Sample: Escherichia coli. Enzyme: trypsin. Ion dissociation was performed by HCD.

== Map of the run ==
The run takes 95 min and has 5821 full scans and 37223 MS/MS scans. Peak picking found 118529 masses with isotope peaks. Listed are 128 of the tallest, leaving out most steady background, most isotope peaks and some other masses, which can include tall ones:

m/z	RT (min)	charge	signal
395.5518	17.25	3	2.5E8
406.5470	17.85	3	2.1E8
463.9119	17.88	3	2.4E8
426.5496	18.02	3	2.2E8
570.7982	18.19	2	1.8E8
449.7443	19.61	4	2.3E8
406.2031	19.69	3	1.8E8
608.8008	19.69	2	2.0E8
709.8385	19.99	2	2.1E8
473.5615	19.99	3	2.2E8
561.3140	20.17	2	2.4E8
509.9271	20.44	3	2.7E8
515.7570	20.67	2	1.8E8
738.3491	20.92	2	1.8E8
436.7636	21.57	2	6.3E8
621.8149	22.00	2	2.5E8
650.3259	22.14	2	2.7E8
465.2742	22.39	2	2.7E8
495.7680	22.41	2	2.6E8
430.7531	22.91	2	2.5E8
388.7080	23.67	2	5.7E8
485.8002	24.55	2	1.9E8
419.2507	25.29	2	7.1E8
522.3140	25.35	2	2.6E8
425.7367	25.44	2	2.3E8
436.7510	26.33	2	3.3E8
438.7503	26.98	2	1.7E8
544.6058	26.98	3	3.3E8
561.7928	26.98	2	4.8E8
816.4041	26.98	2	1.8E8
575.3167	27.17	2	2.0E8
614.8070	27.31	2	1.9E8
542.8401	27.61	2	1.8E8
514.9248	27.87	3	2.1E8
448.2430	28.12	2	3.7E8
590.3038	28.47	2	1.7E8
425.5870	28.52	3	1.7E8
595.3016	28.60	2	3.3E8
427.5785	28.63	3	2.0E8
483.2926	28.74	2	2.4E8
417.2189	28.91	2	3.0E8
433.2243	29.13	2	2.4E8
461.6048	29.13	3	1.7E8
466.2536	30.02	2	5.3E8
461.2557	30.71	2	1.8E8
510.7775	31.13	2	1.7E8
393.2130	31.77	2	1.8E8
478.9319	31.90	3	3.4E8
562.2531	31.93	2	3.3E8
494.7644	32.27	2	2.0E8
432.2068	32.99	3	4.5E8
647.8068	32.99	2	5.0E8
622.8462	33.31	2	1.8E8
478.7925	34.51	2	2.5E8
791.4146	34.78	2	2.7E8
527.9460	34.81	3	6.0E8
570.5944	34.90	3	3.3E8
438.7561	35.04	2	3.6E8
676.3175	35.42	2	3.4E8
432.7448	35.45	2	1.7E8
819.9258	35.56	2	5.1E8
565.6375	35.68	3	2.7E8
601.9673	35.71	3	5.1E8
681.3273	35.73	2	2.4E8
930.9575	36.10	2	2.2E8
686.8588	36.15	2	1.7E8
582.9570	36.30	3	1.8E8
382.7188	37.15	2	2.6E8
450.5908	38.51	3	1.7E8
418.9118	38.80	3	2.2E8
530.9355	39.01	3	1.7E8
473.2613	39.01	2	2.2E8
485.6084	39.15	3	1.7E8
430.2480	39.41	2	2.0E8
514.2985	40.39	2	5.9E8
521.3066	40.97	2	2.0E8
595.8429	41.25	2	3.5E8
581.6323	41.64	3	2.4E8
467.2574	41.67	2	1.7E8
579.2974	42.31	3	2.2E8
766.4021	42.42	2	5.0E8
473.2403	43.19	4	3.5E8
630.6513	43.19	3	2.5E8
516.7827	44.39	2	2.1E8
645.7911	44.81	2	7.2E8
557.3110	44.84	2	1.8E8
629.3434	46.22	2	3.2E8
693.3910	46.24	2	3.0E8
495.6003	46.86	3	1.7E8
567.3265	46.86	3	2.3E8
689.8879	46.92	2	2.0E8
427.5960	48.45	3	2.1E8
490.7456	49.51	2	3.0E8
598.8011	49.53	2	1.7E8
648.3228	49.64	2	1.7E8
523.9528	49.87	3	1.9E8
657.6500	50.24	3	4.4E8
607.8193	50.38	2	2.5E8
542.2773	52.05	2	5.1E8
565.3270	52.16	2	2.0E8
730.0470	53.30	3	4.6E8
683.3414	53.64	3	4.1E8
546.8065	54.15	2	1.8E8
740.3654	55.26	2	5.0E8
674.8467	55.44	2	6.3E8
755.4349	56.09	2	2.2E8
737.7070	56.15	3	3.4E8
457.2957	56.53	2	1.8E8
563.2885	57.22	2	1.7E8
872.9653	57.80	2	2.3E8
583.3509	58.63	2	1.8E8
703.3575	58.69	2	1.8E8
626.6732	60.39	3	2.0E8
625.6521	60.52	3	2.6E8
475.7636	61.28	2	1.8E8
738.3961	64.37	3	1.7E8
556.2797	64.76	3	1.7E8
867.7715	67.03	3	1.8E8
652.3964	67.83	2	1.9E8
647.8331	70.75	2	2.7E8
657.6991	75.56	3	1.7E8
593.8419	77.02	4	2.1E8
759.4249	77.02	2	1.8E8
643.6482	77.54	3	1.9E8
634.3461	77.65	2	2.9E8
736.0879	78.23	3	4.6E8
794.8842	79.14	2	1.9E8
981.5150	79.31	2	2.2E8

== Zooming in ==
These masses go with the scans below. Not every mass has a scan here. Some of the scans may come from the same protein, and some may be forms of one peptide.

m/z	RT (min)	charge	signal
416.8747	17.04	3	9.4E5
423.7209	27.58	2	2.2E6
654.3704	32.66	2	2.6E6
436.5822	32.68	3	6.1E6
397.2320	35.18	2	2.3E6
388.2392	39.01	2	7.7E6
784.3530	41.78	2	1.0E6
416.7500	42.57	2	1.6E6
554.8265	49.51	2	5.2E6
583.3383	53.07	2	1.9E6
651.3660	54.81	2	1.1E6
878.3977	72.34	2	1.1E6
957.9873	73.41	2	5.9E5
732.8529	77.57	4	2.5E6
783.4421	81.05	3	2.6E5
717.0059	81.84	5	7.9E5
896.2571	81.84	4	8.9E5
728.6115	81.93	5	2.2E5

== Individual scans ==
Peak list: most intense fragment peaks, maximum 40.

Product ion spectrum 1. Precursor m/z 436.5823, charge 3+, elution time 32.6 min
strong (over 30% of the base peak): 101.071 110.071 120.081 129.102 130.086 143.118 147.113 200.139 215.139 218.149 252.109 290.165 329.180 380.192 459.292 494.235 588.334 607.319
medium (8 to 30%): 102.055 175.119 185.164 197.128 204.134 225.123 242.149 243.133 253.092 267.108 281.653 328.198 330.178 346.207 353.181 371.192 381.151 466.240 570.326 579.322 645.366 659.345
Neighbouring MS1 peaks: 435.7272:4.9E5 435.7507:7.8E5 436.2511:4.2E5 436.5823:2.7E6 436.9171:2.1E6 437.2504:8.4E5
Leading candidate: LEHNIIELQAK (0.99)
Annotated peaks:
mz,ion
101.071,immonium Q
102.055,immonium E
110.071,immonium H
129.102,y(1)-H2O
130.086,y(1)-NH3
147.113,y(1)
200.139,y(2)-H2O
215.139,a(2)
218.149,y(2)
225.123,b(2)-H2O
242.149,internal-LQ
243.133,b(2)
252.109,internal-HN
267.108,internal-EH
328.198,y(3)-H2O
329.180,y(3)-NH3
346.207,y(3)
353.181,internal-ELQ-H2O
371.192,internal-ELQ
380.192,b(3)
381.151,internal-EHN
459.292,y(4)
466.240,a(4)
494.235,b(4)
570.326,y(5)-H2O
579.322,a(5)
588.334,y(5)
607.319,b(5)

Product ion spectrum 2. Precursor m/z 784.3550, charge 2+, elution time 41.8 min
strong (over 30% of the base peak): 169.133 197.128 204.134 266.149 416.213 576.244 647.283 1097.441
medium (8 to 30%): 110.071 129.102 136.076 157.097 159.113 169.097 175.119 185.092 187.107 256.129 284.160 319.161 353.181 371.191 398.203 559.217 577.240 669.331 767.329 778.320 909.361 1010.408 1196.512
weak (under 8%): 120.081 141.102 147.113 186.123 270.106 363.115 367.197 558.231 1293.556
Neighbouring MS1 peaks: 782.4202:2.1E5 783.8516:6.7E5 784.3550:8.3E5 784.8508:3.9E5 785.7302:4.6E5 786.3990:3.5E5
Leading candidate: VSSPVSTMMAC[Carbamidomethyl]PDGK at M+1 (0.99)
Annotated peaks:
mz,ion
129.102,y(1)-H2O
147.113,y(1)
157.097,internal-SP-CO
159.113,a(2)
169.097,b(2)-H2O
169.133,internal-PV-CO
185.092,internal-SP
186.123,y(2)-H2O
187.107,b(2)
197.128,internal-PV
204.134,y(2)
256.129,b(3)-H2O
266.149,internal-SPV-H2O
270.106,internal-PDG
284.160,internal-SPV
319.161,y(3)
353.181,b(4)-H2O
363.115,internal-MAC[Carbamidomethyl]
371.191,b(4)
398.203,y(4)-H2O
416.213,y(4)
558.231,y(5)-H2O
559.217,y(5)-NH3
576.244,y(5)
647.283,y(6)
778.320,y(7)
909.361,y(8)
1010.408,y(9)
1097.441,y(10)
1196.512,y(11)
1293.556,y(12)

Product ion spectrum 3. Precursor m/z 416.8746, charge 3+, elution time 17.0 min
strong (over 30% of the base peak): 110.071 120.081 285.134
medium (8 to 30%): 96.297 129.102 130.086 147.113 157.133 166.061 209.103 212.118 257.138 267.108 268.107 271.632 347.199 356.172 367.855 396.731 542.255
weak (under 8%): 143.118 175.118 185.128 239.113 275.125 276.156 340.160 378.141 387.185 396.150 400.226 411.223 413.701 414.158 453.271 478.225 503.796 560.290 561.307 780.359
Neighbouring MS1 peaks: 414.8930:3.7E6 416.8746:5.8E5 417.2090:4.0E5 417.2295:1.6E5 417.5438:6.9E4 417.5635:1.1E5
Leading candidate: FHALTHHEEK (0.99)
Annotated peaks:
mz,ion
110.071,immonium H
120.081,immonium F
129.102,y(1)-H2O
130.086,y(1)-NH3
147.113,y(1)
157.133,internal-AL-CO
185.128,internal-AL
209.103,internal-HA
239.113,internal-TH
257.138,a(2)
267.108,internal-HE
271.632,y(4)²⁺
275.125,internal-HH
276.156,y(2)
285.134,b(2)
340.160,y(5)²⁺
356.172,b(3)
367.855,y(9)³⁺
378.141,internal-HEE-H2O
387.185,y(3)-H2O
396.150,internal-HEE
478.225,b(8)-H2O²⁺
542.255,y(4)
780.359,y(6)

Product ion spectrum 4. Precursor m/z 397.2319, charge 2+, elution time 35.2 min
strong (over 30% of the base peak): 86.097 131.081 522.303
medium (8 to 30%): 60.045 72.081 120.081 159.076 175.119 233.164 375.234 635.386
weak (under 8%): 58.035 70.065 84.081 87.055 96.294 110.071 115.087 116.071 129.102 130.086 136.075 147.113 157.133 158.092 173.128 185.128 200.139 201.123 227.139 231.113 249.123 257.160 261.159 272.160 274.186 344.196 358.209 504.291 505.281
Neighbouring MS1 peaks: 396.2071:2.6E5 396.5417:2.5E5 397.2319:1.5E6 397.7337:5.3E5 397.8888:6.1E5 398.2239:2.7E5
Leading candidate: SALFTVR (0.99)
Annotated peaks:
mz,ion
60.045,a(1)
72.081,immonium V
86.097,immonium L/I
120.081,immonium F
131.081,a(2)
157.133,internal-AL-CO
158.092,y(1)-NH3
159.076,b(2)
173.128,internal-TV-CO
175.119,y(1)
185.128,internal-AL
201.123,internal-TV
231.113,internal-FT-H2O
233.164,internal-LF-CO
249.123,internal-FT
257.160,y(2)-NH3
261.159,internal-LF
272.160,b(3)
274.186,y(2)
358.209,y(3)-NH3
375.234,y(3)
504.291,y(4)-H2O
505.281,y(4)-NH3
522.303,y(4)
635.386,y(5)

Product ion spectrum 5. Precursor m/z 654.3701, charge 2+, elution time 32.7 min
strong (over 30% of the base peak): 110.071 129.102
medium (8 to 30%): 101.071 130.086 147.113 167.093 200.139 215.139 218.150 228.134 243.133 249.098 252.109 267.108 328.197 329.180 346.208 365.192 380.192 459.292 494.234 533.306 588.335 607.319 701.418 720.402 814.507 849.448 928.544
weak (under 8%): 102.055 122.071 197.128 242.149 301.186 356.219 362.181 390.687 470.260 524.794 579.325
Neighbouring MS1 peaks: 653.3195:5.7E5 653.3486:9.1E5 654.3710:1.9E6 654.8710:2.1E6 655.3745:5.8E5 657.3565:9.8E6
Same neutral mass as scan 1, at another charge and at about the same time. Recurring here: scan 1's b(3), b(4), b(5), y(1), y(2), y(3), y(4) and y(5).
Leading candidate: LEHNIIELQAK (0.99)
Annotated peaks:
mz,ion
101.071,immonium Q
102.055,immonium E
110.071,immonium H
129.102,y(1)-H2O
130.086,y(1)-NH3
147.113,y(1)
200.139,y(2)-H2O
215.139,a(2)
218.150,y(2)
228.134,internal-NI
242.149,internal-LQ
243.133,b(2)
249.098,internal-EH-H2O
252.109,internal-HN
267.108,internal-EH
328.197,y(3)-H2O
329.180,y(3)-NH3
346.208,y(3)
356.219,internal-IIE
362.181,b(3)-H2O
365.192,internal-HNI
380.192,b(3)
459.292,y(4)
470.260,internal-NIIE
494.234,b(4)
524.794,y(9)-NH3²⁺
533.306,y(9)²⁺
579.325,a(5)
588.335,y(5)
607.319,b(5)
701.418,y(6)
720.402,b(6)
814.507,y(7)
849.448,b(7)
928.544,y(8)

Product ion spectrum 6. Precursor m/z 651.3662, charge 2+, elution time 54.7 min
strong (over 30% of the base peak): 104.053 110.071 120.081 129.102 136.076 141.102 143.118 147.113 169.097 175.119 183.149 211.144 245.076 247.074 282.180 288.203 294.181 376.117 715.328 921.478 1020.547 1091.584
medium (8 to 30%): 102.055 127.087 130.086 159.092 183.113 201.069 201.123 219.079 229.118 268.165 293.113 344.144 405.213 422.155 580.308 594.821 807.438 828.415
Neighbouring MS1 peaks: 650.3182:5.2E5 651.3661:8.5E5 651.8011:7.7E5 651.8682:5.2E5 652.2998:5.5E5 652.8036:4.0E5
Leading candidate: LPAVNNIYELR (0.99)
Annotated peaks:
mz,ion
102.055,immonium E
136.076,immonium Y
175.119,y(1)
183.149,a(2)
211.144,b(2)
268.165,internal-PAV
282.180,b(3)
288.203,y(2)
580.308,y(4)
594.821,y(10)²⁺
807.438,y(6)
921.478,y(7)
1020.547,y(8)
1091.584,y(9)

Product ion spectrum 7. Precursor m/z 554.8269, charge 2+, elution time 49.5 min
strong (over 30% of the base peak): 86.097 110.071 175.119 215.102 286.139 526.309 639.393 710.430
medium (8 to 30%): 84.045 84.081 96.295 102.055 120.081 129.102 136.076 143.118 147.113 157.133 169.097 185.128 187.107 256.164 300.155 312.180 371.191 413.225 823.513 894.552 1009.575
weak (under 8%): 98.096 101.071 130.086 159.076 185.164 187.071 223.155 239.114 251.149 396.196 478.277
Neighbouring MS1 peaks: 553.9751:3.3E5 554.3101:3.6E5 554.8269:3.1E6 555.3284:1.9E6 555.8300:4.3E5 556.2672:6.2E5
Leading candidate: VDALALITHR (0.99)
Annotated peaks:
mz,ion
86.097,immonium L/I
110.071,immonium H
157.133,internal-AL-CO
159.076,internal-DA-CO
175.119,y(1)
185.128,internal-AL
187.071,internal-DA
187.107,a(2)
215.102,b(2)
239.114,internal-TH
256.164,internal-ALA
286.139,b(3)
300.155,internal-DAL
312.180,y(2)
371.191,internal-DALA
396.196,y(3)-NH3
413.225,y(3)
526.309,y(4)
639.393,y(5)
710.430,y(6)
823.513,y(7)
894.552,y(8)
1009.575,y(9)

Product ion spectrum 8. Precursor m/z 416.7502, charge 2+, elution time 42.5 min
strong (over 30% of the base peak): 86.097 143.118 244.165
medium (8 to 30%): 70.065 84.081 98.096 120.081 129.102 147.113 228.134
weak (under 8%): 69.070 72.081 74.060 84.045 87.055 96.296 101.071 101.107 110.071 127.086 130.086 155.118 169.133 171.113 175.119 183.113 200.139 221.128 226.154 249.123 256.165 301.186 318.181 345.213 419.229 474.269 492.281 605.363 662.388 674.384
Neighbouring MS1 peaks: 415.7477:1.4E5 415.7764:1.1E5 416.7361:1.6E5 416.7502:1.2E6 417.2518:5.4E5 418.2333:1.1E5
Leading candidate: [Carbamidomethyl]-LGIFTPK (0.90)
Annotated peaks:
mz,ion
70.065,immonium P
74.060,immonium T
84.081,immonium K-NH3
86.097,immonium L/I
101.107,immonium K
120.081,immonium F
129.102,y(1)-H2O
130.086,y(1)-NH3
143.118,a(1)
147.113,y(1)
171.113,b(1)
200.139,a(2)
221.128,internal-FT-CO
226.154,y(2)-H2O
228.134,b(2)
244.165,y(2)
249.123,internal-FT
318.181,internal-GIF
345.213,y(3)
419.229,internal-GIFT
474.269,y(4)-H2O
492.281,y(4)
605.363,y(5)
662.388,y(6)

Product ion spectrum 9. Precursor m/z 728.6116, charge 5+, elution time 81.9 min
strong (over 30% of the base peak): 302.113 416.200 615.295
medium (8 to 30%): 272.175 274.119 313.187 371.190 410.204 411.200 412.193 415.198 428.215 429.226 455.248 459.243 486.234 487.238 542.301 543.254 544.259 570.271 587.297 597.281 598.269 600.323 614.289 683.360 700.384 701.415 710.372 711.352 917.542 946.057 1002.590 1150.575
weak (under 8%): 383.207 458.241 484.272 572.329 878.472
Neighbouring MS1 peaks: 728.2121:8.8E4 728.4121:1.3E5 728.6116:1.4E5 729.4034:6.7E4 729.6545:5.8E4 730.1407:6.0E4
Leading candidate: AEILHGISAEELEQLITLIAKLEHNIIELQAKG at M+2 (0.60)
Annotated peaks:
mz,ion
946.057,y(17)²⁺
1002.590,y(18)²⁺
1150.575,b(11)

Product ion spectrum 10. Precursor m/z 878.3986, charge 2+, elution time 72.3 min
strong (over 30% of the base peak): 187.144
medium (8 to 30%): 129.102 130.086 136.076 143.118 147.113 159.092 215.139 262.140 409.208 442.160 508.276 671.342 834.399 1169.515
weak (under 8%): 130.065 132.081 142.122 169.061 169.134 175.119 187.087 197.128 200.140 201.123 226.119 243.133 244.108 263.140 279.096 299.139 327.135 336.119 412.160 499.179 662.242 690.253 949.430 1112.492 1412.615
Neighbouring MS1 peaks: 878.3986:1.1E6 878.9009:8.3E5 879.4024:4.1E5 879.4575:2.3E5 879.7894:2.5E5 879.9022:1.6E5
Leading candidate: TLEGWGYDYYVFDK (0.99)
Annotated peaks:
mz,ion
129.102,y(1)-H2O
130.086,y(1)-NH3
136.076,immonium Y
147.113,y(1)
159.092,immonium W
187.144,a(2)
197.128,b(2)-H2O
215.139,b(2)
243.133,internal-LE
244.108,internal-GW
262.140,y(2)
263.140,internal-YV
279.096,internal-YD
299.139,internal-YY-CO
327.135,internal-YY
336.119,internal-GYD
409.208,y(3)
442.160,internal-YDY
499.179,internal-GYDY
508.276,y(4)
671.342,y(5)
834.399,y(6)
949.430,y(7)
1112.492,y(8)
1169.515,y(9)
1412.615,y(11)

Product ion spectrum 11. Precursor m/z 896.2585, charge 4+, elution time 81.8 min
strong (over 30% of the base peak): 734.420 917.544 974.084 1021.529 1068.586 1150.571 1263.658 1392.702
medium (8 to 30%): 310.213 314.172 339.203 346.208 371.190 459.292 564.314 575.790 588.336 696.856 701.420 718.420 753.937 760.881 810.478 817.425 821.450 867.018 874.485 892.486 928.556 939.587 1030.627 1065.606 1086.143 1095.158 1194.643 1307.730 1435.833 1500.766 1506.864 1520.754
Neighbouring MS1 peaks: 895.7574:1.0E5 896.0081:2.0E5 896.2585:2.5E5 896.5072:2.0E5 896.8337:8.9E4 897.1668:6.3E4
Leading candidate: AEILHGISAEELEQLITLIAKLEHNIIELQAK at M+2 (0.99)
Annotated peaks:
mz,ion
314.172,b(3)
346.208,y(3)
371.190,internal-LEQ
459.292,y(4)
564.314,b(5)
575.790,b(11)²⁺
588.336,y(5)
696.856,b(13)²⁺
701.420,y(6)
718.420,y(12)²⁺
734.420,b(7)
753.937,y(13)²⁺
760.881,b(14)²⁺
810.478,y(14)²⁺
817.425,b(15)²⁺
821.450,b(8)
867.018,y(15)²⁺
874.485,b(9)-H2O
892.486,b(9)
917.544,y(16)²⁺
974.084,y(17)²⁺
1021.529,b(10)
1030.627,y(18)²⁺
1065.606,y(9)
1086.143,y(19)-NH3²⁺
1150.571,b(11)
1194.643,y(10)
1263.658,b(12)
1307.730,y(11)
1392.702,b(13)
1435.833,y(12)
1506.864,y(13)
1520.754,b(14)

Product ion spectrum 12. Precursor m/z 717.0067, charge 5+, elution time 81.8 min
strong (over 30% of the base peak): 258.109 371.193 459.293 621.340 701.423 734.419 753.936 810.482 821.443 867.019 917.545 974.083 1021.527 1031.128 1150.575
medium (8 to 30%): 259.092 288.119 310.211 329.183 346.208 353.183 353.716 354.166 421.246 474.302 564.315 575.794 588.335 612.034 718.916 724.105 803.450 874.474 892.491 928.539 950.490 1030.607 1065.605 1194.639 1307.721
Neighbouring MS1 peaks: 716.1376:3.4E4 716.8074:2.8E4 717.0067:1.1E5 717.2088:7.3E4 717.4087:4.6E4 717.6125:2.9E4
Leading candidate: AEILHGISAEELEQLITLIAKLEHNIIELQAK at M+1 (0.99)
Annotated peaks:
mz,ion
258.109,internal-EQ
259.092,internal-EE
288.119,internal-SAE
329.183,y(3)-NH3
346.208,y(3)
353.183,internal-LEQ-H2O
371.193,internal-LEQ
459.293,y(4)
564.315,b(5)
575.794,b(11)²⁺
588.335,y(5)
612.034,y(16)³⁺
621.340,b(6)
701.423,y(6)
734.419,b(7)
753.936,y(13)²⁺
803.450,b(8)-H2O
810.482,y(14)²⁺
821.443,b(8)
867.019,y(15)²⁺
874.474,b(9)-H2O
892.491,b(9)
917.545,y(16)²⁺
928.539,y(8)
974.083,y(17)²⁺
1021.527,b(10)
1065.605,y(9)
1150.575,b(11)
1194.639,y(10)
1307.721,y(11)

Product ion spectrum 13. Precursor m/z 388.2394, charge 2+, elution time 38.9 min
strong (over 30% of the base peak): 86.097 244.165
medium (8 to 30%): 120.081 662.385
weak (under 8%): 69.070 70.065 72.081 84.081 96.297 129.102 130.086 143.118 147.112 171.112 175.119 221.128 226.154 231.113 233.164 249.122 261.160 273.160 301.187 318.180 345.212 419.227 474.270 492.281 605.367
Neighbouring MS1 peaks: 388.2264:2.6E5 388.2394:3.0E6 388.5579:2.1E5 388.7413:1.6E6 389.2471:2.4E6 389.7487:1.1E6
Relative to scan 8, the neutral mass is about 57.02 Da lighter. Shared peaks include scan 8's y(1), y(2), y(3), y(4), y(5) and y(6). Shifted by that mass: scan 8's b(2) to 171.112.
Leading candidate: LGIFTPK (0.99)
Annotated peaks:
mz,ion
70.065,immonium P
84.081,immonium K-NH3
86.097,immonium L/I
120.081,immonium F
129.102,y(1)-H2O
130.086,y(1)-NH3
143.118,a(2)
147.112,y(1)
171.112,b(2)
221.128,internal-FT-CO
226.154,y(2)-H2O
231.113,internal-FT-H2O
233.164,internal-IF-CO
244.165,y(2)
249.122,internal-FT
261.160,internal-IF
318.180,internal-GIF
345.212,y(3)
419.227,internal-GIFT
474.270,y(4)-H2O
492.281,y(4)
605.367,y(5)
662.385,y(6)

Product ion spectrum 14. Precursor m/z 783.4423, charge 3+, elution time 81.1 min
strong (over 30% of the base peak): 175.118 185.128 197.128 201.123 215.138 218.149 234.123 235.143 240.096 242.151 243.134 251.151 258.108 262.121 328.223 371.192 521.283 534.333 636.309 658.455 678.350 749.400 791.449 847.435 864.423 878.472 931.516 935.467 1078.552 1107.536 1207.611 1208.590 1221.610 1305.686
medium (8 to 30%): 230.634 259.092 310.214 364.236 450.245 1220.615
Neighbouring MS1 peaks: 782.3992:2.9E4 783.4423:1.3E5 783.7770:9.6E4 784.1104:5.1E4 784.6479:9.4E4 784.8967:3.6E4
Leading candidate: [Carbamidomethyl]-AEILHGISAEELEQLITLIAK (0.40)
Annotated peaks:
mz,ion
201.123,y(2)-NH3
218.149,y(2)
240.096,b(2)-H2O
258.108,b(2)
310.214,internal-LIT-H2O
328.223,internal-LIT
364.236,internal-ILH
371.192,b(3)
658.455,y(6)
678.350,b(6)
791.449,b(7)
878.472,b(8)
1078.552,b(10)
1207.611,b(11)

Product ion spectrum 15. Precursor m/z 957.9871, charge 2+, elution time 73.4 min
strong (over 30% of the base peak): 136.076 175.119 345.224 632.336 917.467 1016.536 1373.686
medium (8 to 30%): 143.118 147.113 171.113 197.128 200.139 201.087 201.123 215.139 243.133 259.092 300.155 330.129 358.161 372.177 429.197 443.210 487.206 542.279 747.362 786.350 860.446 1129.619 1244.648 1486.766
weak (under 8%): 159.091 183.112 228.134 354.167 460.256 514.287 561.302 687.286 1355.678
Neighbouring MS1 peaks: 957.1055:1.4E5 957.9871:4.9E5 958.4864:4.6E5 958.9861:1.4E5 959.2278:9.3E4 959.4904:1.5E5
Leading candidate: VAEEIEDIVGIDATDAVR (0.99)
Annotated peaks:
mz,ion
143.118,a(2)
171.113,b(2)
175.119,y(1)
201.087,internal-AE
215.139,internal-EI-CO
243.133,internal-EI
259.092,internal-EE
300.155,b(3)
330.129,internal-AEE
345.224,y(3)
354.167,internal-EEI-H2O
358.161,internal-IED
372.177,internal-EEI
429.197,b(4)
443.210,internal-AEEI
460.256,y(4)
487.206,internal-EIED
514.287,a(5)
542.279,b(5)
561.302,y(5)
632.336,y(6)
747.362,y(7)
786.350,b(7)
860.446,y(8)
917.467,y(9)
1016.536,y(10)
1129.619,y(11)
1244.648,y(12)
1355.678,y(13)-H2O
1373.686,y(13)
1486.766,y(14)

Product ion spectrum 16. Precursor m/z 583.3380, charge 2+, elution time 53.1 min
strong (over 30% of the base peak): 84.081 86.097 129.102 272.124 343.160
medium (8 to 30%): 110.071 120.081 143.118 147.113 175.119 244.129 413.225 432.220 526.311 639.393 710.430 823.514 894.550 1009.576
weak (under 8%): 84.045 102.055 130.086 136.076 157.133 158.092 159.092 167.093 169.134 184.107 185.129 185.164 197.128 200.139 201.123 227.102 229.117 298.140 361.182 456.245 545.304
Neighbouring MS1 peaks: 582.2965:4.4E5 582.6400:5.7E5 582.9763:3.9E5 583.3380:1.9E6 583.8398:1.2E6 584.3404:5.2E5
Relative to scan 7, the neutral mass is about 57.02 Da heavier. Recurring here: that scan's y(1), y(3), y(4), y(5), y(6), y(7), y(8) and y(9). Shifted by that mass: scan 7's b(2) to 272.124, b(3) to 343.160.
Leading candidate: [Carbamidomethyl]-VDALALITHR (0.85)
Annotated peaks:
mz,ion
86.097,immonium L/I
110.071,immonium H
129.102,a(1)
157.133,internal-AL-CO
158.092,y(1)-NH3
175.119,y(1)
185.129,internal-AL
244.129,a(2)
272.124,b(2)
343.160,b(3)
413.225,y(3)
456.245,b(4)
526.311,y(4)
639.393,y(5)
710.430,y(6)
823.514,y(7)
894.550,y(8)
1009.576,y(9)

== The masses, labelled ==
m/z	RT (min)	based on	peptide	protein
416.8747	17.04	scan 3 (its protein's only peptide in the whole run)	FHALTHHEEK	yhaK (rests on one peptide)
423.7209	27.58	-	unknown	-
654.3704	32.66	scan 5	LEHNIIELQAK	slyA
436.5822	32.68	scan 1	LEHNIIELQAK	slyA
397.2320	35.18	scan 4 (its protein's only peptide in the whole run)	SALFTVR	yrdD (rests on one peptide)
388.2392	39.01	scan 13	LGIFTPK	lepA
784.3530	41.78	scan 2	VSSPVSTMMAC[Carbamidomethyl]PDGK at M+1	eco
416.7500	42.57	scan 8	[Carbamidomethyl]-LGIFTPK	lepA
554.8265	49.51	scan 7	VDALALITHR	lepA
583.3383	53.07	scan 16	[Carbamidomethyl]-VDALALITHR	lepA
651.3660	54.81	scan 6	LPAVNNIYELR	lepA
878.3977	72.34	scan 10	TLEGWGYDYYVFDK	eco
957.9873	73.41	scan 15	VAEEIEDIVGIDATDAVR	lepA
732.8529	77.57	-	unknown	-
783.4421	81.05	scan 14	[Carbamidomethyl]-AEILHGISAEELEQLITLIAK (only a guess)	slyA, if the peptide is right
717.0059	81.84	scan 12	AEILHGISAEELEQLITLIAKLEHNIIELQAK at M+1	slyA
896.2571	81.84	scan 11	AEILHGISAEELEQLITLIAKLEHNIIELQAK at M+2	slyA
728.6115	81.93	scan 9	AEILHGISAEELEQLITLIAKLEHNIIELQAKG at M+2 (uncertain)	slyA, if the peptide is right

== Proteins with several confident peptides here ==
- Scans 1, 5, 11 and 12: 2 peptides of Transcriptional regulator SlyA (slyA, P0A8W3). These scans cover residues 112-143 of its 144 residues. Scans 9 and 14 may belong here too.
- Scans 2 and 10: 2 peptides of Ecotin (eco, Q8XE46). These scans cover residues 83-111 of its 162 residues.
- Scans 6, 7, 8, 13, 15 and 16: 4 peptides of Elongation factor 4 (lepA, P60787). These scans cover residues 143-160, 237-243, 390-400 and 492-501 of its 599 residues.